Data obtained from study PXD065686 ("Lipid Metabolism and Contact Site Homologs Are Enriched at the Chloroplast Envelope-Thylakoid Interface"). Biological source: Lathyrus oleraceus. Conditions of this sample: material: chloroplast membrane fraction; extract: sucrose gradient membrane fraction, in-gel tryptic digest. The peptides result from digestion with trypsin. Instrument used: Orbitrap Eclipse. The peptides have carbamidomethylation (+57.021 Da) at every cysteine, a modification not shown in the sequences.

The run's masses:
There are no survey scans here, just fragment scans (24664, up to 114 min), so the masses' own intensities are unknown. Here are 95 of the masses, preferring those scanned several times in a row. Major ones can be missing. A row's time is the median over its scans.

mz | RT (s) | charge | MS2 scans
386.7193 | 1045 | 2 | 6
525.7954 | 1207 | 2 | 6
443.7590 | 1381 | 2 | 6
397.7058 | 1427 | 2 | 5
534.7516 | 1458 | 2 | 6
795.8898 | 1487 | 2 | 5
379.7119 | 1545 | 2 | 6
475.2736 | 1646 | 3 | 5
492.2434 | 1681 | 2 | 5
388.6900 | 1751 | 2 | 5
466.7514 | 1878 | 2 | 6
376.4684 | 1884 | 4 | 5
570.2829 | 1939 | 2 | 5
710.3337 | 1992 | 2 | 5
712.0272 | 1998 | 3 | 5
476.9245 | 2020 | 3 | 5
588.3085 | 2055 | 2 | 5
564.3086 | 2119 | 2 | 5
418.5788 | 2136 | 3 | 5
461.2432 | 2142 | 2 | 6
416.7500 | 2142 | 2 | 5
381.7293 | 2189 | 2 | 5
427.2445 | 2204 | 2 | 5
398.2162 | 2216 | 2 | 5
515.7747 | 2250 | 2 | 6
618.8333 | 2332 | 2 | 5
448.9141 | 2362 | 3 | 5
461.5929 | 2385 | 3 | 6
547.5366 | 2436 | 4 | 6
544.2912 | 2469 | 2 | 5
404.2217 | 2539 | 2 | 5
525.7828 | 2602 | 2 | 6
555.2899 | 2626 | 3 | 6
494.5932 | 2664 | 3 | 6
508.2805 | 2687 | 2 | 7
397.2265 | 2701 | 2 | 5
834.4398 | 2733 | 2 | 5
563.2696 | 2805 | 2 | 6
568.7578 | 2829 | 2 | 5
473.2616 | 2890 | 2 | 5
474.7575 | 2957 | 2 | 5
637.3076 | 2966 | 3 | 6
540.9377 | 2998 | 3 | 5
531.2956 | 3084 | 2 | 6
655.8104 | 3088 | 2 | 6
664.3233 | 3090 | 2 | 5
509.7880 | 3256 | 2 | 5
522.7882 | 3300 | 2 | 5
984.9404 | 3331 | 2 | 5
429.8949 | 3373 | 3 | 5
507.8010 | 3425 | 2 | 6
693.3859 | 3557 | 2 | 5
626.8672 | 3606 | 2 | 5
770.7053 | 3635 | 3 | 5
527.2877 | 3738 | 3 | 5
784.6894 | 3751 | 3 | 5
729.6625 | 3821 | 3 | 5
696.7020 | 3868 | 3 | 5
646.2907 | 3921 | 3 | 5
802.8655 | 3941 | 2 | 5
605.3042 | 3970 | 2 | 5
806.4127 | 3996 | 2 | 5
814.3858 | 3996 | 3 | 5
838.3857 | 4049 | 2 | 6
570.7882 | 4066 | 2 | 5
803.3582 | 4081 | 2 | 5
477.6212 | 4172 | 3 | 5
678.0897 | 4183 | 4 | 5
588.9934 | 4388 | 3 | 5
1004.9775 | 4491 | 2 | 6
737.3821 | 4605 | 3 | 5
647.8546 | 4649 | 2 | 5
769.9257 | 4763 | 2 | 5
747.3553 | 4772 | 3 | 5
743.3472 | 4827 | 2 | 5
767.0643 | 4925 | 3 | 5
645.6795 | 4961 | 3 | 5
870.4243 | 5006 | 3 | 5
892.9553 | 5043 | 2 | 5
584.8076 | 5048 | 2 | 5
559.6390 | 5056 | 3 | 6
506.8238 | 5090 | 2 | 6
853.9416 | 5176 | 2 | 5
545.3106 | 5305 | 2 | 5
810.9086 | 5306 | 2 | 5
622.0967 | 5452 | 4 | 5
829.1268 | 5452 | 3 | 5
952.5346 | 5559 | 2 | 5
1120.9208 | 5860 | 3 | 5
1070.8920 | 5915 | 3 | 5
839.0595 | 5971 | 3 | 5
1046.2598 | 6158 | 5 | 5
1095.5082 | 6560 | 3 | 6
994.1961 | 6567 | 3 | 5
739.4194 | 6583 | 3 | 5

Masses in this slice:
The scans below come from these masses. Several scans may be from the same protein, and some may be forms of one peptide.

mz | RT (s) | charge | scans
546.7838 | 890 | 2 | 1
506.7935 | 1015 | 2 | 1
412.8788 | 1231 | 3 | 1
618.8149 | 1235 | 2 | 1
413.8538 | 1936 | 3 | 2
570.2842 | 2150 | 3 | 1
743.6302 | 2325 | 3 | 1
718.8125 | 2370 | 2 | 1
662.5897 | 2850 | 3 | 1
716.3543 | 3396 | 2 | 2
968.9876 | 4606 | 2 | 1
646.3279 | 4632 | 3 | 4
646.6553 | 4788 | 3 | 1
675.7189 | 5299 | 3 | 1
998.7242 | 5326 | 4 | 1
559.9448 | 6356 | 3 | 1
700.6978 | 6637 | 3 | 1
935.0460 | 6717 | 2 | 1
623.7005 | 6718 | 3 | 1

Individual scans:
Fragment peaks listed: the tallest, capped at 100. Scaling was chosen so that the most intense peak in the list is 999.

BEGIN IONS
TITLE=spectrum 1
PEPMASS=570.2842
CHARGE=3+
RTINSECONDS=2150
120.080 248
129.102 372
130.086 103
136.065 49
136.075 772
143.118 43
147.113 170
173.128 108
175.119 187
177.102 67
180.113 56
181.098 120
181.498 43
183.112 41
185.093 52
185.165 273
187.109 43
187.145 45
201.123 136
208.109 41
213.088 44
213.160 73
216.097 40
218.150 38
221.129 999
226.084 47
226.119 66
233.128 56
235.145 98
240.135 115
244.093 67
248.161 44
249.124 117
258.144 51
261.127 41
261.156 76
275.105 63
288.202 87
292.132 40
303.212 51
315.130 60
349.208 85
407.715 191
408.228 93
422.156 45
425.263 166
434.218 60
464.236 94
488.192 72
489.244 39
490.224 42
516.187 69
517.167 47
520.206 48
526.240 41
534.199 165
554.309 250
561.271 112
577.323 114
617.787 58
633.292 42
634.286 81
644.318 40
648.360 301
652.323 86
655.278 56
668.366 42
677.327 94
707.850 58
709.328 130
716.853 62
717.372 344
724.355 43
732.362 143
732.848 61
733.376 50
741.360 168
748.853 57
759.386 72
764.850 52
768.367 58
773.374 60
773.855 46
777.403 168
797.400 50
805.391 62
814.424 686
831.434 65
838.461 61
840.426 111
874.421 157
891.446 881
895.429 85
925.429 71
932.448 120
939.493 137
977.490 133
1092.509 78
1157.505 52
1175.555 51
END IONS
Matches: {"VLEKM[+15.9949]DYPYEHIR": 0.99}
Protein: AtTam37 zinc finger domain-containing protein (KIW84_056790, A0A9D4WZA6)
Peak identities: {"immonium Y": 136.075, "y1": 175.119, "a2": 185.165, "b2": 213.160, "y2": 288.202, "y6^2": 407.715, "y3": 425.263, "y7^2": 489.244, "int. EKM[+15.9949]D": 520.206, "y4": 554.309, "b10-NH3^2": 634.286, "b6-CH4SO": 668.366, "y11-CH4SO^2": 716.853, "y5": 717.372, "b6": 732.362, "y11^2": 748.853, "y6-NH3": 797.400, "y12^2": 805.391, "y6": 814.424, "b7-CH4SO": 831.434, "b7": 895.429, "y7": 977.490, "y8": 1092.509, "y9-CH4SO": 1175.555}

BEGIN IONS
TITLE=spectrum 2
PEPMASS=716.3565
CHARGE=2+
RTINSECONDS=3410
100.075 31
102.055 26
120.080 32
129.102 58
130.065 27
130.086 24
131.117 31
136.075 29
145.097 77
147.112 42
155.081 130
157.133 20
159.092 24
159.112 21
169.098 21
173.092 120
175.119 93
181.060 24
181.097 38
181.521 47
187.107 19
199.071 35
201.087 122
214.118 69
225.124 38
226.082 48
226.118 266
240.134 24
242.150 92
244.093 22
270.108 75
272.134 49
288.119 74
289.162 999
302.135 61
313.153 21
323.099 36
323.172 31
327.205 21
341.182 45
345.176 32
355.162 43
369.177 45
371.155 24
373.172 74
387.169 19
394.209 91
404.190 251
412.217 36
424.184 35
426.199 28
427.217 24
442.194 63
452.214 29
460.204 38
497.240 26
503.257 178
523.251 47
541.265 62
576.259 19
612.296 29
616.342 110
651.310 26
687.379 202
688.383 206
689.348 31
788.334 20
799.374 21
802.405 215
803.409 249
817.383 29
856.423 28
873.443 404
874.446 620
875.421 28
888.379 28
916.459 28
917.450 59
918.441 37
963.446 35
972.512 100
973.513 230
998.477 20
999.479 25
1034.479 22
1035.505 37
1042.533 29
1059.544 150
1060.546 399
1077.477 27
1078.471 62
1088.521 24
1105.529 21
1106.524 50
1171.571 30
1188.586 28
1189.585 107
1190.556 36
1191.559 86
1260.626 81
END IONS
Matches: {"ATAESVADAIVN[+0.9840]NR": 0.99}
Protein: AtTam37 zinc finger domain-containing protein (KIW84_056790, A0A9D4WZA6)
Peak identities: {"immonium E": 102.055, "a2": 145.097, "b2-H2O": 155.081, "int. SV-CO": 159.112, "int. SV-H2O": 169.098, "b2": 173.092, "y1": 175.119, "int. SV": 187.107, "int. AE": 201.087, "b3-H2O": 226.118, "int. AES-H2O": 270.108, "y2-NH3": 272.134, "int. AES": 288.119, "y2": 289.162, "int. TAE": 302.135, "a4": 345.176, "b4-H2O": 355.162, "b4": 373.172, "y3": 404.190, "b5-H2O": 442.194, "b5": 460.204, "y4": 503.257, "b6-H2O": 541.265, "b7-H2O": 612.296, "y5": 616.342, "y6": 687.379, "y7": 802.405, "y8-NH3": 856.423, "y8": 873.443, "y9": 972.512, "y10": 1059.544, "y11": 1188.586}

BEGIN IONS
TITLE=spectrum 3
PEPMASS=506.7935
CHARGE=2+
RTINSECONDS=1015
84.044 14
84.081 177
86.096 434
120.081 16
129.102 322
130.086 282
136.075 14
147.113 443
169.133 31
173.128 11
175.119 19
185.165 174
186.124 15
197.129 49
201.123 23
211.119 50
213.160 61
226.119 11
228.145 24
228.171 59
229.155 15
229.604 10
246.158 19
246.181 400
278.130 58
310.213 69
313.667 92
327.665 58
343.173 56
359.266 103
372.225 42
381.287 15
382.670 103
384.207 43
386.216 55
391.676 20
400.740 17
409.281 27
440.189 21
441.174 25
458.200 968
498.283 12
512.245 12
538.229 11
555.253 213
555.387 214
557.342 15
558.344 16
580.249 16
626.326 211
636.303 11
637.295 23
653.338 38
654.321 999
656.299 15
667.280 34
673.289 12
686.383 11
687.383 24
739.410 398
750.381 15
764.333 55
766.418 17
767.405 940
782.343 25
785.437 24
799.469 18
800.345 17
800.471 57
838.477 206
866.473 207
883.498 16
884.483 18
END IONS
Matches: {"ARDDPVIVK": 0.99}
Protein: AtTam37 zinc finger domain-containing protein (KIW84_056790, A0A9D4WZA6)
Peak identities: {"immonium K-NH3": 84.081, "immonium L/I": 86.096, "y1-H2O": 129.102, "y1-NH3": 130.086, "y1": 147.113, "int. PV-CO": 169.133, "int. PV": 197.129, "b2-NH3": 211.119, "b2": 228.145, "y2-H2O": 228.171, "y2-NH3": 229.155, "b4^2": 229.604, "y2": 246.181, "b5^2": 278.130, "int. PVI": 310.213, "b6^2": 327.665, "b3": 343.173, "y3": 359.266, "b7^2": 384.207, "int. PVIV": 409.281, "b4-H2O": 440.189, "b4-NH3": 441.174, "b4": 458.200, "precursor-NH3^2": 498.283, "b5-NH3": 538.229, "b5": 555.253, "y5": 555.387, "a6": 626.326, "b6-NH3": 637.295, "b6": 654.321, "a7": 739.410, "b7-NH3": 750.381, "b7": 767.405, "y7": 785.437, "a8": 838.477, "b8": 866.473}
Another precursor seems to contribute: LVLEGKPQK [z=2] - b2 213.160, y3 372.225, y5 557.342, y6 686.383, y7 799.469

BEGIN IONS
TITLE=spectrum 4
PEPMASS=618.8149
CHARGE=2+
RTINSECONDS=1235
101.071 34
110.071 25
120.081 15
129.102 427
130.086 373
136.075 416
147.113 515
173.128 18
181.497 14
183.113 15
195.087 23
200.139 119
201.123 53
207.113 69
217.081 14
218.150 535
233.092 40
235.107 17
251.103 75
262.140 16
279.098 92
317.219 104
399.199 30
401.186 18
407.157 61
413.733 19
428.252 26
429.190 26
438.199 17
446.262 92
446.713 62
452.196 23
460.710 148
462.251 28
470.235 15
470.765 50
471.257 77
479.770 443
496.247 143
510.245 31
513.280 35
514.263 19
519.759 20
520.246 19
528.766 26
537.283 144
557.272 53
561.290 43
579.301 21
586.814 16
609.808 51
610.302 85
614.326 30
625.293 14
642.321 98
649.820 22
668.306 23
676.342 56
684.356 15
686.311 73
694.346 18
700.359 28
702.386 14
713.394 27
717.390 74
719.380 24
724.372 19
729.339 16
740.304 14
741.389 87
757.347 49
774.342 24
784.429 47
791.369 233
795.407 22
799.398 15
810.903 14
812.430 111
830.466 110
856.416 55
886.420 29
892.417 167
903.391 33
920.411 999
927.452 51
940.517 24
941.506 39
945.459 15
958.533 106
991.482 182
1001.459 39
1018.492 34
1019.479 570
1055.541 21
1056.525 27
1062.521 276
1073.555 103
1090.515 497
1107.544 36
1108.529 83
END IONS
Matches: {"YDQLRDEVAK": 0.99}
Protein: AtTam37 zinc finger domain-containing protein (KIW84_056790, A0A9D4WZA6)
Peak identities: {"immonium Q": 101.071, "y1-H2O": 129.102, "y1-NH3": 130.086, "immonium Y": 136.075, "y1": 147.113, "y2-H2O": 200.139, "y2-NH3": 201.123, "y2": 218.150, "a2": 251.103, "b2": 279.098, "y3": 317.219, "b3": 407.157, "y4-H2O": 428.252, "y4": 446.262, "b7-NH3^2": 452.196, "b7^2": 460.710, "y8-H2O^2": 470.765, "y8-NH3^2": 471.257, "y8^2": 479.770, "b8^2": 510.245, "int. DQLR": 513.280, "int. LRDE": 514.263, "b4": 520.246, "y9-NH3^2": 528.766, "y9^2": 537.283, "y5": 561.290, "precursor-H2O^2": 609.808, "precursor-NH3^2": 610.302, "b5": 676.342, "y6-NH3": 700.359, "y6": 717.390, "b6-NH3": 774.342, "b6": 791.369, "y7": 830.466, "a7": 892.417, "b7-NH3": 903.391, "b7": 920.411, "y8-H2O": 940.517, "y8-NH3": 941.506, "y8": 958.533, "a8": 991.482, "b8": 1019.479, "y9-H2O": 1055.541, "y9-NH3": 1056.525, "a9": 1062.521, "y9": 1073.555, "b9": 1090.515}
Another precursor seems to contribute: YAGHKPSIDSIESAHDK [z=3] - b2 235.107, y2 262.140, y3 399.199, b4 429.190, y4 470.235, y5 557.272, y6 686.311, y7 799.398, y9 1001.459

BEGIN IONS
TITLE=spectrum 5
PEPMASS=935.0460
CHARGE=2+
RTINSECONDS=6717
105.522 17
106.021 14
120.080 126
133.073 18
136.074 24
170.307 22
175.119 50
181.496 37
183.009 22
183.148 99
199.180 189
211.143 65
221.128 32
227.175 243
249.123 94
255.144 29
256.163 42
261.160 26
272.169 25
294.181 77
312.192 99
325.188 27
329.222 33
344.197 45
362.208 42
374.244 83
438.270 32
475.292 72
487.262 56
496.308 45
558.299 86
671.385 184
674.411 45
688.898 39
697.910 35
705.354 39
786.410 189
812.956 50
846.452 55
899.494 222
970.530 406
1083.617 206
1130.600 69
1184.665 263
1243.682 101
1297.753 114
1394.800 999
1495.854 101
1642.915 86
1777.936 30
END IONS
Matches: {"ILFTPLTLAIDIAGSAPR": 0.99}
Protein: AtTam37 zinc finger domain-containing protein (KIW84_056790, A0A9D4WZA6)
Peak identities: {"immonium F": 120.080, "y1": 175.119, "int. PL-CO": 183.148, "a2": 199.180, "int. PL": 211.143, "int. FT-CO": 221.128, "b2": 227.175, "int. FT": 249.123, "y2-NH3": 255.144, "int. LF": 261.160, "y2": 272.169, "int. TPL-H2O": 294.181, "int. TPL": 312.192, "int. LFT-H2O": 344.197, "int. LFT": 362.208, "b3": 374.244, "b4": 475.292, "y5": 487.262, "y6": 558.299, "y7": 671.385, "y14-H2O^2": 688.898, "y14^2": 697.910, "y8": 786.410, "y16-H2O^2": 812.956, "y9": 899.494, "y10": 970.530, "y11": 1083.617, "y12": 1184.665, "y13": 1297.753, "y14": 1394.800, "y15": 1495.854, "y16": 1642.915}

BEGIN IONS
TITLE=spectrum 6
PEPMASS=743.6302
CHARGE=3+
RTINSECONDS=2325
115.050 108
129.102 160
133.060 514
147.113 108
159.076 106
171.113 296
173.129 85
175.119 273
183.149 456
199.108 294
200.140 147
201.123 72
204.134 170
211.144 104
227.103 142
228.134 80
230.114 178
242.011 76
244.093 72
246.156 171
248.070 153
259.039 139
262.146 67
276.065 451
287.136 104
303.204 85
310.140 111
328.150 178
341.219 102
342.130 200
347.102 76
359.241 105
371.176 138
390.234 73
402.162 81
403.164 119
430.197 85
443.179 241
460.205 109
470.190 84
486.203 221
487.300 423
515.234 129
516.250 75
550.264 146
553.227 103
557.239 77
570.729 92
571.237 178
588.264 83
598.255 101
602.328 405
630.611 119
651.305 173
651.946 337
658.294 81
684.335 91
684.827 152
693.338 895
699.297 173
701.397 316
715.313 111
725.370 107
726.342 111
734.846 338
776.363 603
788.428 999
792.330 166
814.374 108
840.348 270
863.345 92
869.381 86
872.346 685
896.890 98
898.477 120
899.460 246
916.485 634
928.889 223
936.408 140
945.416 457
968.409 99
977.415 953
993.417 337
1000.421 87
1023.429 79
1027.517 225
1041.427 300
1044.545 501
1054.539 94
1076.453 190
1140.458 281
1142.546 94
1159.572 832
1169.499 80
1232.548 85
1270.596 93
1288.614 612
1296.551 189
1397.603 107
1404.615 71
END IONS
Matches: {"DCPICDATGVM[+15.9949]GCPECKDK": 0.99}
Protein: AtTam37 zinc finger domain-containing protein (KIW84_056790, A0A9D4WZA6)
Peak identities: {"y1-H2O": 129.102, "y1": 147.113, "int. ATG": 230.114, "a2": 248.070, "b2": 276.065, "int. CDA": 347.102, "int. CPI": 371.176, "y3": 390.234, "b4": 486.203, "y4": 550.264, "int. PICDA": 557.239, "y9^2": 570.729, "y17^3": 651.946, "y12^2": 699.297, "y6": 776.363, "y14^2": 792.330, "y15-CH4SO^2": 840.348, "y15-H2O^2": 863.345, "y15^2": 872.346, "y16-CH4SO^2": 896.890, "y16^2": 928.889, "y17-CH4SO^2": 945.416, "y17-H2O^2": 968.409, "y17^2": 977.415, "y8": 993.417, "y9-CH4SO": 1076.453, "y9": 1140.458, "y11-CH4SO": 1232.548, "y11": 1296.551, "y12": 1397.603}

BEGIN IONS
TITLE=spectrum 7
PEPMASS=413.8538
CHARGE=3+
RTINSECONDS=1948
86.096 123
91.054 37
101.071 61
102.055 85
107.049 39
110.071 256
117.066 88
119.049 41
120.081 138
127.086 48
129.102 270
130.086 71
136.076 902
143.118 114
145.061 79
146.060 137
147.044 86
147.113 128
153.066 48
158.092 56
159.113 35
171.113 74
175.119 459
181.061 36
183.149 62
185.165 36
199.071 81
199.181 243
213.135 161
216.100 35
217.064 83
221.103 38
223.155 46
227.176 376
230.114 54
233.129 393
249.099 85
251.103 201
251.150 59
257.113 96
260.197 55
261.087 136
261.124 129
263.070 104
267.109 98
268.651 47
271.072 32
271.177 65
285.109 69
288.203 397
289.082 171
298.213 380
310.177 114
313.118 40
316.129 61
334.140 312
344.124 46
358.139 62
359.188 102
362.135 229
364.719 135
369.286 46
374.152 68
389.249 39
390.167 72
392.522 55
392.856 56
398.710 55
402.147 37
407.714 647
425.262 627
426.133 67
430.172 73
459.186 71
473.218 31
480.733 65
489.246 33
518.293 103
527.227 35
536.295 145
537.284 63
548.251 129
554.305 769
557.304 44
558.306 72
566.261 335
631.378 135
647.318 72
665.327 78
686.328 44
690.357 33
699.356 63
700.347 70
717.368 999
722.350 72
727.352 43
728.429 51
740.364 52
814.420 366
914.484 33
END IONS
Relative to scan 1, this peptide measures about 469.29 Da lighter. Recurring here: scan 1's y1, y2, y3, y4, y5, y6, y6^2 and y7^2. Moved by the same mass: scan 1's b6 to 263.070 (b2 here), b7 to 426.133 (b3 here).
Matches: {"M[+15.9949]DYPYEHIR": 0.99}
Protein: AtTam37 zinc finger domain-containing protein (KIW84_056790, A0A9D4WZA6)
Peak identities: {"immonium L/I": 86.096, "immonium E": 102.055, "immonium H": 110.071, "immonium Y": 136.076, "y1-NH3": 158.092, "y1": 175.119, "b2-CH4SO": 199.071, "y3^2": 213.135, "int. HI-CO": 223.155, "int. YP-CO": 233.129, "int. EH-H2O": 249.099, "int. HI": 251.150, "int. YP": 261.124, "b2": 263.070, "int. EH": 267.109, "y4-H2O^2": 268.651, "y2-NH3": 271.177, "y2": 288.203, "y5^2": 359.188, "b3-CH4SO": 362.135, "int. PYE": 390.167, "precursor-CH4SO^3": 392.522, "precursor-CH4SO^3 isotope": 392.856, "y6-H2O^2": 398.710, "y6^2": 407.714, "y3": 425.262, "b3": 426.133, "int. YEH": 430.172, "b4-CH4SO": 459.186, "y7-NH3^2": 480.733, "y7^2": 489.246, "int. PYEH": 527.227, "y4-H2O": 536.295, "y4": 554.305, "y5-H2O": 699.356, "y5-NH3": 700.347, "y5": 717.368, "y6": 814.420}

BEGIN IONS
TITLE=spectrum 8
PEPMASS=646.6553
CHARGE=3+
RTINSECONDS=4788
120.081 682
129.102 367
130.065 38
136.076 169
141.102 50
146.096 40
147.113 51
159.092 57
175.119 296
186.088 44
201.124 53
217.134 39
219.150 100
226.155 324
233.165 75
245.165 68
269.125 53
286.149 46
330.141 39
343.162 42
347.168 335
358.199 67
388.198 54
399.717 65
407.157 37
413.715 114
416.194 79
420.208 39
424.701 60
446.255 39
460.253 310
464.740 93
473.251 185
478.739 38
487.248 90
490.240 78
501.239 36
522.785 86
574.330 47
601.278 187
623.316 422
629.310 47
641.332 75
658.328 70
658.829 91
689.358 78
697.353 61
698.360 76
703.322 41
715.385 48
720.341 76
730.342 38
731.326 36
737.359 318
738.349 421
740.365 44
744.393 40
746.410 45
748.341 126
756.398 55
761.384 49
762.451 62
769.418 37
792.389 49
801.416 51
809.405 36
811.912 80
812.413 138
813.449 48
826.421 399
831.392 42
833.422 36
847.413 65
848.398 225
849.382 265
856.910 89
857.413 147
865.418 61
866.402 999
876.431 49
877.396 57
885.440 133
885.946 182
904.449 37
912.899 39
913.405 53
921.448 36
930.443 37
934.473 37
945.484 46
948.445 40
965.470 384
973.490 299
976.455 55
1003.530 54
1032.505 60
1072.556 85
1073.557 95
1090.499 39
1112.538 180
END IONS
Matches: {"PKPGGGFGQFVQN[+0.9840]YIGDR": 0.70, "PKPGGGFGQFVQ[+0.9840]NYIGDR": 0.30}
Protein: AtTam37 zinc finger domain-containing protein (KIW84_056790, A0A9D4WZA6)
Peak identities (top candidate): {"immonium F": 120.081, "immonium Y": 136.076, "y1": 175.119, "int. GQ": 186.088, "b2": 226.155, "int. PGGG": 269.125, "y3-NH3": 330.141, "int. VQN[+0.9840]": 343.162, "y3": 347.168, "int. QN[+0.9840]Y": 407.157, "b9^2": 413.715, "int. PGGGF": 416.194, "y7-H2O^2": 424.701, "y4": 460.253, "b10-NH3^2": 478.739, "b10^2": 487.248, "y5": 623.316, "b13^2": 658.328, "b13^2 isotope": 658.829, "b8": 698.360, "y6": 738.349, "b9": 826.421, "y7-H2O": 848.398, "y7-NH3": 849.382, "y16^2": 856.910, "y16^2 isotope": 857.413, "y7": 866.402, "y8-NH3": 948.445, "y8": 965.470, "b10": 973.490, "b11": 1072.556, "b11 isotope": 1073.557, "y9": 1112.538}

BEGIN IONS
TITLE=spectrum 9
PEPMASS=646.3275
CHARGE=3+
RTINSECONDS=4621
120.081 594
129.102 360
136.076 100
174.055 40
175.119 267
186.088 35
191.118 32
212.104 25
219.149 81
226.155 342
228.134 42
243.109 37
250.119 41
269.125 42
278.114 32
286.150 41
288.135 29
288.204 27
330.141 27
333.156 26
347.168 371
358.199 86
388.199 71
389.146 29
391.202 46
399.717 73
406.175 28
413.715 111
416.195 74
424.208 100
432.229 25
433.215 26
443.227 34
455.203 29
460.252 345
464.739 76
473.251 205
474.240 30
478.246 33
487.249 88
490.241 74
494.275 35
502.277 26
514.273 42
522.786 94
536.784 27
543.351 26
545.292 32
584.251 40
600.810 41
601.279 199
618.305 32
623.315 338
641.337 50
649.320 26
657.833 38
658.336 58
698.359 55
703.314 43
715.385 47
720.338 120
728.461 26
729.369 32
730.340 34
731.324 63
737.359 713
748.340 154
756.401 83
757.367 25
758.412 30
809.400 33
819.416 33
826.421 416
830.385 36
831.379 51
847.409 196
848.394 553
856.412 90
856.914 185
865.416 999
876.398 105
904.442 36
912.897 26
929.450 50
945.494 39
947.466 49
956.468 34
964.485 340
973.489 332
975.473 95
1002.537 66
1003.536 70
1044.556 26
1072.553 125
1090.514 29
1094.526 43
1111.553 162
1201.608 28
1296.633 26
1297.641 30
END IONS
Matches: {"PKPGGGFGQFVQNYIGDR": 0.99}
Protein: AtTam37 zinc finger domain-containing protein (KIW84_056790, A0A9D4WZA6)
Peak identities: {"immonium F": 120.081, "immonium Y": 136.076, "y1": 175.119, "int. GQ": 186.088, "int. PGG": 212.104, "b2": 226.155, "int. VQ": 228.134, "int. QN": 243.109, "int. NY-CO": 250.119, "int. PGGG": 269.125, "int. NY": 278.114, "y3-NH3": 330.141, "int. FGQ": 333.156, "y3": 347.168, "int. QNY": 406.175, "b9^2": 413.715, "int. PGGGF": 416.195, "y7-H2O^2": 424.208, "y7^2": 433.215, "y4-NH3": 443.227, "y4": 460.252, "b10-H2O^2": 478.246, "b10^2": 487.249, "b6": 494.275, "b11^2": 536.784, "b12^2": 600.810, "y5": 623.315, "b7": 641.337, "b13-NH3^2": 649.320, "b13^2": 657.833, "b13^2 isotope": 658.336, "b8": 698.359, "y6-NH3": 720.338, "y6": 737.359, "b9-NH3": 809.400, "b9": 826.421, "y7-H2O": 847.409, "y7-NH3": 848.394, "y16^2": 856.412, "y16^2 isotope": 856.914, "y7": 865.416, "a10": 945.494, "y8-NH3": 947.466, "b10-NH3": 956.468, "y8": 964.485, "b10": 973.489, "a11": 1044.556, "b11": 1072.553, "y9-NH3": 1094.526, "y9": 1111.553, "y11": 1296.633, "b13-NH3": 1297.641}

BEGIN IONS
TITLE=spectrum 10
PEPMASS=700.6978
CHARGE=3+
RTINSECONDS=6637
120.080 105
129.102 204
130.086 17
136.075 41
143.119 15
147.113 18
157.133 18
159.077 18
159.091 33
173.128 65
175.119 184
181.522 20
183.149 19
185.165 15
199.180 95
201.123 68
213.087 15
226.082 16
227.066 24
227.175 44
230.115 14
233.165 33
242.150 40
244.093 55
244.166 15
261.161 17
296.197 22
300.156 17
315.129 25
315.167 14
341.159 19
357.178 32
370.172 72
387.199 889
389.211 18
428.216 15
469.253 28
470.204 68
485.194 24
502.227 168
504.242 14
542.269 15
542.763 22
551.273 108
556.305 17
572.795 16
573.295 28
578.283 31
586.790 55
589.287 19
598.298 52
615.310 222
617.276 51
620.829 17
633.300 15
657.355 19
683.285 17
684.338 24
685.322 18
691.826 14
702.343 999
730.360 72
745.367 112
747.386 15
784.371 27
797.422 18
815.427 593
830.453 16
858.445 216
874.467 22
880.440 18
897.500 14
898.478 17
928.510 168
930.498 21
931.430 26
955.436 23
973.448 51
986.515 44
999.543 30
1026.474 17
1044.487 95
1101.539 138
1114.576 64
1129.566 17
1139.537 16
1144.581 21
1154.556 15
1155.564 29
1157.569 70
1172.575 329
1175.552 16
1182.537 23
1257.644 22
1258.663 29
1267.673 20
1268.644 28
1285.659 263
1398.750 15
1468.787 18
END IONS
Matches: {"KPGWEFLQDALISIDPDR": 0.99}
Protein: AtTam37 zinc finger domain-containing protein (KIW84_056790, A0A9D4WZA6)
Peak identities: {"immonium F": 120.080, "immonium W": 159.091, "int. IS-CO": 173.128, "y1": 175.119, "int. LI-CO": 199.180, "int. IS": 201.123, "int. DP": 213.087, "int. LI": 227.175, "int. FL-CO": 233.165, "int. LQ": 242.150, "int. QD": 244.093, "int. FL": 261.161, "int. DAL": 300.156, "int. QDA": 315.129, "int. PGW": 341.159, "int. LQD": 357.178, "y3-NH3": 370.172, "y3": 387.199, "int. LQDA": 428.216, "b4": 469.253, "int. PGWE": 470.204, "y4": 502.227, "int. FLQD": 504.242, "b9-H2O^2": 542.269, "b9-NH3^2": 542.763, "b9^2": 551.273, "b10-NH3^2": 578.283, "b10^2": 586.790, "b5": 598.298, "y5": 615.310, "int. PGWEF": 617.276, "y6-H2O": 684.338, "y6-NH3": 685.322, "y6": 702.343, "int. PGWEFL": 730.360, "b6": 745.367, "y7-H2O": 797.422, "y7": 815.427, "a7": 830.453, "b7": 858.445, "y8": 928.510, "b8": 986.515, "y9": 999.543, "b9": 1101.539, "y10": 1114.576, "a10": 1144.581, "b10-H2O": 1154.556, "b10": 1172.575, "b11": 1285.659, "b12": 1398.750}

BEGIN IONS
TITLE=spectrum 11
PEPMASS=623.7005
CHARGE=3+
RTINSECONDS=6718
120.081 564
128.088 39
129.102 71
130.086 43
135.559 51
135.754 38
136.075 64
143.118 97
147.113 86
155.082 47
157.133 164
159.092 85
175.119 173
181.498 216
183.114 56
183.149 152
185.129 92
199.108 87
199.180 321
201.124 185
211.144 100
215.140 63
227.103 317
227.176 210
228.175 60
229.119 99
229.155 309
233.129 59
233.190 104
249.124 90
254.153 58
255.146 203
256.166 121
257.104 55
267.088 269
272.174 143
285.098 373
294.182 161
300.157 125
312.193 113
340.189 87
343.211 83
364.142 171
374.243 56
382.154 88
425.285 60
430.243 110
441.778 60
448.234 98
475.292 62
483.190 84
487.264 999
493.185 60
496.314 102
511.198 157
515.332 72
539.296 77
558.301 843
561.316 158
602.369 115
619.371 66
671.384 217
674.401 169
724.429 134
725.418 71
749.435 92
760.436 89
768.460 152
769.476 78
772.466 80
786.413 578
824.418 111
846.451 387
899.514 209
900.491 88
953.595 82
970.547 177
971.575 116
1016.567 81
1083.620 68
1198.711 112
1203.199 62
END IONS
The same neutral mass as scan 5, at another charge and at about the same time. Shared peaks include that scan's b4, y1, y2, y5, y6, y7, y8 and y11.
Matches: {"ILFTPLTLAIDIAGSAPR": 0.99}
Protein: AtTam37 zinc finger domain-containing protein (KIW84_056790, A0A9D4WZA6)
Peak identities: {"immonium F": 120.081, "int. LA-CO": 157.133, "y1": 175.119, "int. PL-CO": 183.149, "int. LA": 185.129, "int. TP": 199.108, "a2": 199.180, "int. ID-CO": 201.124, "int. PL": 211.144, "int. LT": 215.140, "b2": 227.176, "int. ID": 229.119, "int. FT": 249.124, "y2-NH3": 255.146, "y2": 272.174, "int. TPL-H2O": 294.182, "int. AID": 300.157, "int. TPL": 312.193, "y3": 343.211, "b3": 374.243, "y4": 430.243, "b4": 475.292, "y5": 487.264, "int. PLTLA": 496.314, "y6": 558.301, "y7": 671.384, "y8": 786.413, "y11": 1083.620, "b11": 1198.711}

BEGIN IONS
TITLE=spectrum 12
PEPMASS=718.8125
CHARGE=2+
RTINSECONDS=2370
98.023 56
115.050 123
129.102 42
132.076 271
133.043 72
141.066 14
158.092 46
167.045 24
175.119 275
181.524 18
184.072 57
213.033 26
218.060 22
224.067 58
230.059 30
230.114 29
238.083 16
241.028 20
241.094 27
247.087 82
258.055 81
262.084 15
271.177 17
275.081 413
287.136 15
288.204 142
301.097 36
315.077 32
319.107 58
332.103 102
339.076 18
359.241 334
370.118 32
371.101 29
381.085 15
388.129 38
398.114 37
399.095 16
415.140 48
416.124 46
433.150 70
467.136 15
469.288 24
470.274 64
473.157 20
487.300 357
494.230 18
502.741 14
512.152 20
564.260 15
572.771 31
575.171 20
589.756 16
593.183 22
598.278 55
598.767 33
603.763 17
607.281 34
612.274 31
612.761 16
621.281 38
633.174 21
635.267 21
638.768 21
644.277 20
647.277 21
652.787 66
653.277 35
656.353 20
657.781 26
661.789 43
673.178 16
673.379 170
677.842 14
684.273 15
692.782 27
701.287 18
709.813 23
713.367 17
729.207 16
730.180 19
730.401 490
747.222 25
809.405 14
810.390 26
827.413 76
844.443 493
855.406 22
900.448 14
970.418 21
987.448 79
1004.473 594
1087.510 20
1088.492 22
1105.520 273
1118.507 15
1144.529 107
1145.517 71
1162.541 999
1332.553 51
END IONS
Matches: {"NCGTCNGWQALR": 0.99}
Protein: AtTam37 zinc finger domain-containing protein (KIW84_056790, A0A9D4WZA6)
Peak identities: {"immonium C(cam)": 133.043, "y1-NH3": 158.092, "y1": 175.119, "int. CG": 218.060, "a2": 247.087, "b2-NH3": 258.055, "int. TC": 262.084, "y2-NH3": 271.177, "b2": 275.081, "y2": 288.204, "int. CGT-H2O": 301.097, "b3-NH3": 315.077, "int. CGT": 319.107, "b3": 332.103, "y3": 359.241, "b4-H2O": 415.140, "b4-NH3": 416.124, "b4": 433.150, "y4-H2O": 469.288, "y4-NH3": 470.274, "y4": 487.300, "y8-NH3^2": 494.230, "y8^2": 502.741, "y10-H2O^2": 572.771, "b5-H2O": 575.171, "b5": 593.183, "y11-H2O^2": 652.787, "y11-NH3^2": 653.277, "y5-NH3": 656.353, "y11^2": 661.789, "y5": 673.379, "precursor-H2O^2": 709.813, "y6-NH3": 713.367, "y6": 730.401, "b7-NH3": 747.222, "y7-NH3": 827.413, "y7": 844.443, "y8-NH3": 987.448, "y8": 1004.473, "y9-H2O": 1087.510, "y9-NH3": 1088.492, "y9": 1105.520, "y10-H2O": 1144.529, "y10-NH3": 1145.517, "y10": 1162.541}

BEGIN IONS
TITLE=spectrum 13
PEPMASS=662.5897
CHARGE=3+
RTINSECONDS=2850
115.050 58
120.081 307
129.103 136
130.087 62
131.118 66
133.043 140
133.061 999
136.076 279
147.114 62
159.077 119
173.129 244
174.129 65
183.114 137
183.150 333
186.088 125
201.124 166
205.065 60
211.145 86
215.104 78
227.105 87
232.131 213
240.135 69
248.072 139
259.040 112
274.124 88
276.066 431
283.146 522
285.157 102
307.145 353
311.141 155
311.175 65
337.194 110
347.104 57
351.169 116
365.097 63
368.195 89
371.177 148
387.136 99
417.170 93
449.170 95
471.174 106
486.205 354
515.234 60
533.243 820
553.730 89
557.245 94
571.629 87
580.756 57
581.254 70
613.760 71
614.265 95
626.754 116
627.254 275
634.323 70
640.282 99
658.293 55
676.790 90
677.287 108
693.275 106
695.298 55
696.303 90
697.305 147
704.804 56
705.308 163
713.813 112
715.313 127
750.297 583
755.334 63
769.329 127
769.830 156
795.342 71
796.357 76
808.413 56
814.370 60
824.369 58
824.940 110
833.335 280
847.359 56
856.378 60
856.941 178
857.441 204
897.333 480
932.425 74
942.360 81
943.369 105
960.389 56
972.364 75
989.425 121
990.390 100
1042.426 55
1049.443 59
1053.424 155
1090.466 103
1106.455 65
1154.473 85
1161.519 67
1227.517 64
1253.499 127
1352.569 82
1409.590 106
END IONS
Compared with scan 6, this peptide measures about 243.12 Da lighter. Recurring here: scan 6's b2, b4 and y1. Moved by the same mass, divided by the ion's charge: that scan's y4 to 307.145 (y2 here), y6 to 533.243 (y4 here), y8 to 750.297 (y6 here), y9 to 897.333 (y7 here), y9^2 to 449.170 (y7^2 here).
Matches: {"DCPICDATGVM[+15.9949]GCPECK": 0.99}
Protein: AtTam37 zinc finger domain-containing protein (KIW84_056790, A0A9D4WZA6)
Peak identities: {"y1-H2O": 129.103, "y1-NH3": 130.087, "immonium C(cam)": 133.043, "y1": 147.114, "a2": 248.072, "b2": 276.066, "y2": 307.145, "int. CDA": 347.104, "int. M[+15.9949]GC": 365.097, "int. CPI": 371.177, "int. CPE": 387.136, "y7-CH4SO^2": 417.170, "y7^2": 449.170, "b4": 486.205, "y4-H2O": 515.234, "y4": 533.243, "int. PICDA": 557.245, "int. PICDAT": 658.293, "y5": 693.275, "y6": 750.297, "y7-CH4SO": 833.335, "y7": 897.333, "b9-H2O": 972.364, "y9-CH4SO": 989.425, "y9": 1053.424, "y10": 1154.473, "y11-CH4SO": 1161.519}

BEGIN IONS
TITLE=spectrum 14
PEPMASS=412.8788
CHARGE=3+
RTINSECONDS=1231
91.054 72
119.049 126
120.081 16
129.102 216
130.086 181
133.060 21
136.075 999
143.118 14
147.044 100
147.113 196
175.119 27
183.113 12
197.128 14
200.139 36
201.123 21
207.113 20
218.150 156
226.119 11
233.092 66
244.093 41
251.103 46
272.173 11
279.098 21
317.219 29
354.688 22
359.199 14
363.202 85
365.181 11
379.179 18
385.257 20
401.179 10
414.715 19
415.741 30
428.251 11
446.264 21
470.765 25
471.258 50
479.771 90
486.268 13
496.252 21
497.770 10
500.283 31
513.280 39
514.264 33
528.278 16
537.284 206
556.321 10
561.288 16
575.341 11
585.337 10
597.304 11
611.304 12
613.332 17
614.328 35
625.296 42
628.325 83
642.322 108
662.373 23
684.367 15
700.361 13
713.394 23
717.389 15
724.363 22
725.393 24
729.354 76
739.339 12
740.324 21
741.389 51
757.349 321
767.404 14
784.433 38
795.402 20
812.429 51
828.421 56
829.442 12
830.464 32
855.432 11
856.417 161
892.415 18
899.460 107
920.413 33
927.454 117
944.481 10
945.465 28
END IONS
Same neutral mass as scan 4, at another charge and at about the same time. The peaks in common include scan 4's y1, y2, y3, y4, y5, y6, y8^2 and y9^2.
Matches: {"YDQLRDEVAK": 0.99}
Protein: AtTam37 zinc finger domain-containing protein (KIW84_056790, A0A9D4WZA6)
Peak identities: {"y1-H2O": 129.102, "y1-NH3": 130.086, "immonium Y": 136.075, "y1": 147.113, "y2-H2O": 200.139, "y2-NH3": 201.123, "y2": 218.150, "int. DQ": 244.093, "a2": 251.103, "b2": 279.098, "y3": 317.219, "y6^2": 359.199, "int. RDE": 401.179, "y7^2": 415.741, "y4-H2O": 428.251, "y4": 446.264, "y8-H2O^2": 470.765, "y8-NH3^2": 471.258, "y8^2": 479.771, "int. DQLR": 513.280, "int. LRDE": 514.264, "y9-H2O^2": 528.278, "y9^2": 537.284, "y5": 561.288, "y6-NH3": 700.361, "y6": 717.389, "a7": 892.415, "b7": 920.413}

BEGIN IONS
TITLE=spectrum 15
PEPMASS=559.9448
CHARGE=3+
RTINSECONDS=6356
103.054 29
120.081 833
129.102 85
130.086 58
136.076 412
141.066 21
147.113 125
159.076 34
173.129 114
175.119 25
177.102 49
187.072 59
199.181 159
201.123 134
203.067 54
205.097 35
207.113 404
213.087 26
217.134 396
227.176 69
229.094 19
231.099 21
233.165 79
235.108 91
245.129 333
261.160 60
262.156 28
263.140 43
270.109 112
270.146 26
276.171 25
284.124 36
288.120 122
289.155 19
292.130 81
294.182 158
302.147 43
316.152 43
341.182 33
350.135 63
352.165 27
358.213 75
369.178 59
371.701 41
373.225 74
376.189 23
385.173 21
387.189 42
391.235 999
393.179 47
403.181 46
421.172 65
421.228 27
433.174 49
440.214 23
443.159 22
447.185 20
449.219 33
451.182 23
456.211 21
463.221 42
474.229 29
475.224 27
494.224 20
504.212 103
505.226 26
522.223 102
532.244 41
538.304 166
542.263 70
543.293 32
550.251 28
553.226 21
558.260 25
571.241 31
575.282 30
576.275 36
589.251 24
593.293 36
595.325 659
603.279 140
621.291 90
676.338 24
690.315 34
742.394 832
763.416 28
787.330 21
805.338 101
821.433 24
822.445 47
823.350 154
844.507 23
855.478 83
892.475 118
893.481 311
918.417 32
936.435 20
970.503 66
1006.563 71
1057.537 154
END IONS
Matches: {"AYGETVSDIFGFPFK": 0.99}
Protein: AtTam37 zinc finger domain-containing protein (KIW84_056790, A0A9D4WZA6)
Peak identities: {"immonium F": 120.081, "y1-H2O": 129.102, "y1-NH3": 130.086, "immonium Y": 136.076, "y1": 147.113, "int. GE-CO": 159.076, "int. TV-CO": 173.129, "int. FG-CO": 177.102, "int. GE": 187.072, "int. TV": 201.123, "int. SD": 203.067, "int. FG": 205.097, "a2": 207.113, "int. ET-H2O": 213.087, "int. FP-CO": 217.134, "int. ET": 231.099, "int. IF-CO": 233.165, "b2": 235.108, "int. FP": 245.129, "int. IF": 261.160, "int. GET-H2O": 270.109, "y2-H2O": 276.171, "int. GET": 288.120, "b3": 292.130, "y2": 294.182, "int. SDI": 316.152, "int. YGE": 350.135, "int. FGF": 352.165, "y6^2": 371.701, "y3-H2O": 373.225, "int. DIF": 376.189, "int. GETV": 387.189, "y3": 391.235, "a4": 393.179, "int. TVSD": 403.181, "b4": 421.172, "int. FGFP": 449.219, "int. YGET": 451.182, "int. SDIF": 463.221, "a5": 494.224, "b5-H2O": 504.212, "b5": 522.223, "y4": 538.304, "a6": 593.293, "y5": 595.325, "b6-H2O": 603.279, "b6": 621.291, "b7-H2O": 690.315, "y6": 742.394, "b8-H2O": 805.338, "b8": 823.350, "y7": 855.478, "b9-H2O": 918.417, "b9": 936.435, "y8": 970.503, "y9": 1057.537}

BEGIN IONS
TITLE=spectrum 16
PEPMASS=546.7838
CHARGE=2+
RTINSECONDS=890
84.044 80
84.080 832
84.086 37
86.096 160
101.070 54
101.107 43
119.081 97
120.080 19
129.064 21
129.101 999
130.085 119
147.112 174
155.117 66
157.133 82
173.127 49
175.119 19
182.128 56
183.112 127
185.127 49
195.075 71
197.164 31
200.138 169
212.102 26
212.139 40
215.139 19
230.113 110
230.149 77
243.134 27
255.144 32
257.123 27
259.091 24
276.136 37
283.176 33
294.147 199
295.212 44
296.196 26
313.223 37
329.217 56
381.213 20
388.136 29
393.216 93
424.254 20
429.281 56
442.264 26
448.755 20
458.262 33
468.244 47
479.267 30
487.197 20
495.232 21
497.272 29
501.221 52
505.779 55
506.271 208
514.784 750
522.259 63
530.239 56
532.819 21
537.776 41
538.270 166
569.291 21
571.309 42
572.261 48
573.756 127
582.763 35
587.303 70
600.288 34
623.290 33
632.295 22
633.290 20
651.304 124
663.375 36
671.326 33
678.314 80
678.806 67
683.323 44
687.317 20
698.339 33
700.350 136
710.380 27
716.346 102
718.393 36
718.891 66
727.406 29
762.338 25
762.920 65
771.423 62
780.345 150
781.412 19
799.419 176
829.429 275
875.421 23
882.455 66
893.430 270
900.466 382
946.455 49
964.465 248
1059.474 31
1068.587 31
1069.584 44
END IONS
Matches: {"KALEEEVM[+15.9949]K": 0.99}
Protein: AtTam37 zinc finger domain-containing protein (KIW84_056790, A0A9D4WZA6)
Peak identities: {"immonium E-H2O": 84.044, "immonium K-NH3": 84.080, "immonium L/I": 86.096, "a1": 101.107, "y1-H2O": 129.101, "y1-NH3": 130.085, "y1": 147.112, "b2-H2O": 182.128, "b2-NH3": 183.112, "b2": 200.138, "y2-CH4SO": 230.149, "y2-H2O": 276.136, "y2": 294.147, "b3-H2O": 295.212, "b3-NH3": 296.196, "b3": 313.223, "y3-CH4SO": 329.217, "int. EEE": 388.136, "y3": 393.216, "b4-H2O": 424.254, "b4": 442.264, "y4-CH4SO": 458.262, "int. LEEE": 501.221, "precursor-CH4SO^2": 514.784, "y4": 522.259, "precursor-H2O^2": 537.776, "precursor-NH3^2": 538.270, "b5": 571.309, "y5-CH4SO": 587.303, "y5-H2O": 633.290, "y5": 651.304, "b6-NH3": 683.323, "b6": 700.350, "y6-CH4SO": 716.346, "y6-H2O": 762.338, "a7": 771.423, "y6": 780.345, "b7-H2O": 781.412, "b7": 799.419, "y7-CH4SO": 829.429, "y7-H2O": 875.421, "b8-CH4SO": 882.455, "y7": 893.430, "y8-CH4SO": 900.466, "b8": 946.455, "y8": 964.465}

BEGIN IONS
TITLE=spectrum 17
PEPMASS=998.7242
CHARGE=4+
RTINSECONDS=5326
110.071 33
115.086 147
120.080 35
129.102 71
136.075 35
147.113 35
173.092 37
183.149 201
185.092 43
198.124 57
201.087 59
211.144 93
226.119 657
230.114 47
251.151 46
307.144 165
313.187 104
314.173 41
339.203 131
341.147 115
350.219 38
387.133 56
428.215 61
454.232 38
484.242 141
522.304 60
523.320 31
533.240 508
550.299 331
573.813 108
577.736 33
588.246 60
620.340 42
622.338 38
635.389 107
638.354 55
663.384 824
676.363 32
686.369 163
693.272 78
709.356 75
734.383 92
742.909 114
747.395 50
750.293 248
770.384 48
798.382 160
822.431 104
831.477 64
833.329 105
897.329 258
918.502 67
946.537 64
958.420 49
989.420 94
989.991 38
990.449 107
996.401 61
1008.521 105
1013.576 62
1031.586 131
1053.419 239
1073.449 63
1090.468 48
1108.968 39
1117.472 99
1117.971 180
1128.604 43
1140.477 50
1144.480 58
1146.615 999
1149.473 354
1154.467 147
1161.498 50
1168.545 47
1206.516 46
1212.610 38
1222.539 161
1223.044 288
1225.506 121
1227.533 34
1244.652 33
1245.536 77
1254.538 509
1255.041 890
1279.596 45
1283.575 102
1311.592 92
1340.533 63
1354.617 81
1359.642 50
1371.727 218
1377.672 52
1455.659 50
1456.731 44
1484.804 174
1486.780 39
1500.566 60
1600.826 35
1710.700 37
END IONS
Relative to scan 13, this peptide measures about 2006.12 Da heavier. The peaks in common include scan 13's y1, y2, y4, y5, y6, y7, y9 and y10.
Matches: {"AELVHIPASLDPQIPLPSKDCPICDATGVM[+15.9949]GCPECK": 0.99}
Protein: AtTam37 zinc finger domain-containing protein (KIW84_056790, A0A9D4WZA6)
Peak identities: {"immonium H": 110.071, "y1-H2O": 129.102, "y1": 147.113, "a2": 173.092, "int. IP-CO": 183.149, "int. PS": 185.092, "int. PQ-CO": 198.124, "b2": 201.087, "int. IP": 211.144, "int. PQ": 226.119, "int. ATG": 230.114, "int. HI": 251.151, "y2": 307.144, "int. PSK": 313.187, "b3": 314.173, "int. PQI": 339.203, "int. DPQ": 341.147, "int. LVH": 350.219, "int. CPE": 387.133, "int. PSKD": 428.215, "int. LDPQ": 454.232, "int. PASLD": 484.242, "a5": 522.304, "y4": 533.240, "b5": 550.299, "b11^2": 573.813, "y10^2": 577.736, "int. PSKDC": 588.246, "b12^2": 622.338, "a6": 635.389, "int. PLPSKD": 638.354, "b6": 663.384, "b13^2": 686.369, "y5": 693.272, "b14^2": 742.909, "y6": 750.293, "b8": 831.477, "y7-CH4SO": 833.329, "y7": 897.329, "b9": 918.502, "y9-CH4SO": 989.420, "y8": 996.401, "b10-H2O": 1013.576, "b10": 1031.586, "y9": 1053.419, "y10-CH4SO": 1090.468, "y20-CH4SO^2": 1117.472, "y20-CH4SO^2 isotope": 1117.971, "b11-H2O": 1128.604, "y20-H2O^2": 1140.477, "b11": 1146.615, "y20^2": 1149.473, "y10": 1154.467, "y11-CH4SO": 1161.498, "y22-CH4SO^2": 1222.539, "y22-CH4SO^2 isotope": 1223.044, "y11": 1225.506, "y22-H2O^2": 1245.536, "y22^2": 1254.538, "y22^2 isotope": 1255.041, "y12": 1340.533, "b13": 1371.727, "b14": 1484.804, "y13": 1500.566, "y15": 1710.700}

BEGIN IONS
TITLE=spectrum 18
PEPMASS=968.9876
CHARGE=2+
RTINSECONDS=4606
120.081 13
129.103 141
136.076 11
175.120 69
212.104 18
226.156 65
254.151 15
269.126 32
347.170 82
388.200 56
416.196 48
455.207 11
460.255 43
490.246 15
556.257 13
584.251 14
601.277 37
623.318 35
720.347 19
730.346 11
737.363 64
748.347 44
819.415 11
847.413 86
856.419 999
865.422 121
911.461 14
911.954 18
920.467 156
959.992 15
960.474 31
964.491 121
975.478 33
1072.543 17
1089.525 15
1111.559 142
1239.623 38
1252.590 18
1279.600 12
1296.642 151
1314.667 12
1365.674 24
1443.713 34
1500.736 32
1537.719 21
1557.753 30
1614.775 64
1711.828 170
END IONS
Same neutral mass as scan 9, in a different charge state and at about the same time. The peaks in common include that scan's y4, y5, y6, y7, y8, y9, y11 and y16^2.
Matches: {"PKPGGGFGQFVQNYIGDR": 0.99}
Protein: AtTam37 zinc finger domain-containing protein (KIW84_056790, A0A9D4WZA6)
Peak identities: {"immonium F": 120.081, "immonium Y": 136.076, "y1": 175.120, "int. PGG": 212.104, "b2": 226.156, "int. PGGG": 269.126, "y3": 347.170, "int. PGGGF": 416.196, "y4": 460.255, "y5": 623.318, "y6": 737.363, "y7-H2O": 847.413, "y16^2": 856.419, "y7": 865.422, "y17-H2O^2": 911.461, "y17-NH3^2": 911.954, "y17^2": 920.467, "precursor-H2O^2": 959.992, "precursor-NH3^2": 960.474, "y8": 964.491, "y9": 1111.559, "y10": 1239.623, "y11": 1296.642, "b13": 1314.667, "y12": 1443.713, "y13": 1500.736, "y14": 1557.753, "y15": 1614.775, "y16": 1711.828}

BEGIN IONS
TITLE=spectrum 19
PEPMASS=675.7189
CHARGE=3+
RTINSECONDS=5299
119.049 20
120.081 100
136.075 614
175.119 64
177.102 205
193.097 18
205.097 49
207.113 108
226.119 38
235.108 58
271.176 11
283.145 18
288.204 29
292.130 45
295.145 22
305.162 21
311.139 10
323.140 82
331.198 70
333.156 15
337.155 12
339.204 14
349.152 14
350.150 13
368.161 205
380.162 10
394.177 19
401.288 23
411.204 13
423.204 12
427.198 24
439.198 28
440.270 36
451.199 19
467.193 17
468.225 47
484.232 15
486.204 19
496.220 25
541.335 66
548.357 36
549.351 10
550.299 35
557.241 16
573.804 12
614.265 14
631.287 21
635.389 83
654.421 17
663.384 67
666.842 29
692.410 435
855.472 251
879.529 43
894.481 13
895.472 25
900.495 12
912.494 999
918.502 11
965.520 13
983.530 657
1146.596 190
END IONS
Relative to scan 17, the neutral mass is about 1966.73 Da lighter. Shared peaks include scan 17's b5, b6 and b9.
Matches: {"AELVHIPASLDPQIPLPSK": 0.90}
Protein: AtTam37 zinc finger domain-containing protein (KIW84_056790, A0A9D4WZA6)
Peak identities: {"y3": 331.198, "y8^2": 440.270, "y5": 541.335, "b5": 550.299, "y6": 654.421, "b6": 663.384, "y8": 879.529, "b9-H2O": 900.495, "b9": 918.502}
Another precursor seems to contribute: GFYAGYGSFLLR [z=2] - y1 175.119, b2 205.097, y2 288.204, b3 368.161, y3 401.288, b4 439.198, b5 496.220, y4 548.357, y5 635.389, y6 692.410, y7 855.472, y8 912.494, y9 983.530, y10 1146.596

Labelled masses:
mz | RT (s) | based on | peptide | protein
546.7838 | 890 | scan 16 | KALEEEVM[+15.9949]K | AtTam37 zinc finger domain-containing protein (A0A9D4WZA6)
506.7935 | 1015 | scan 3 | ARDDPVIVK | AtTam37 zinc finger domain-containing protein (A0A9D4WZA6)
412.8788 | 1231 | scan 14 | YDQLRDEVAK | AtTam37 zinc finger domain-containing protein (A0A9D4WZA6)
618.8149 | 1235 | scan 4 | YDQLRDEVAK | AtTam37 zinc finger domain-containing protein (A0A9D4WZA6)
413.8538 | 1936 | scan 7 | M[+15.9949]DYPYEHIR | AtTam37 zinc finger domain-containing protein (A0A9D4WZA6)
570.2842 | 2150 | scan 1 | VLEKM[+15.9949]DYPYEHIR | AtTam37 zinc finger domain-containing protein (A0A9D4WZA6)
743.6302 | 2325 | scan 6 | DCPICDATGVM[+15.9949]GCPECKDK | AtTam37 zinc finger domain-containing protein (A0A9D4WZA6)
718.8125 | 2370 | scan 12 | NCGTCNGWQALR | AtTam37 zinc finger domain-containing protein (A0A9D4WZA6)
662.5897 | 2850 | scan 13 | DCPICDATGVM[+15.9949]GCPECK | AtTam37 zinc finger domain-containing protein (A0A9D4WZA6)
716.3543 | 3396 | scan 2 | ATAESVADAIVN[+0.9840]NR | AtTam37 zinc finger domain-containing protein (A0A9D4WZA6)
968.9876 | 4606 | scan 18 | PKPGGGFGQFVQNYIGDR | AtTam37 zinc finger domain-containing protein (A0A9D4WZA6)
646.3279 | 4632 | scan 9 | PKPGGGFGQFVQNYIGDR | AtTam37 zinc finger domain-containing protein (A0A9D4WZA6)
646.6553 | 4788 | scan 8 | PKPGGGFGQFVQN[+0.9840]YIGDR (site uncertain) | AtTam37 zinc finger domain-containing protein (A0A9D4WZA6)
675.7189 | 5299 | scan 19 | AELVHIPASLDPQIPLPSK | AtTam37 zinc finger domain-containing protein (A0A9D4WZA6)
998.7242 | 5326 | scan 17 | AELVHIPASLDPQIPLPSKDCPICDATGVM[+15.9949]GCPECK | AtTam37 zinc finger domain-containing protein (A0A9D4WZA6)
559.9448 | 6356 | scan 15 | AYGETVSDIFGFPFK | AtTam37 zinc finger domain-containing protein (A0A9D4WZA6)
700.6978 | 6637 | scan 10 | KPGWEFLQDALISIDPDR | AtTam37 zinc finger domain-containing protein (A0A9D4WZA6)
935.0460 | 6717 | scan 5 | ILFTPLTLAIDIAGSAPR | AtTam37 zinc finger domain-containing protein (A0A9D4WZA6)
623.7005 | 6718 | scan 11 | ILFTPLTLAIDIAGSAPR | AtTam37 zinc finger domain-containing protein (A0A9D4WZA6)

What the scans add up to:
- Scans 1, 2, 3, 4, 5, 6, 7, 8, 9, 10, 11, 12, 13, 14, 15, 16, 17, 18 and 19: 15 peptides of AtTam37 zinc finger domain-containing protein (KIW84_056790, A0A9D4WZA6). These scans cover residues 2-19, 26-58, 98-109, 134-185, 205-217, 260-269, 271-297 and 306-314 of its 472 residues.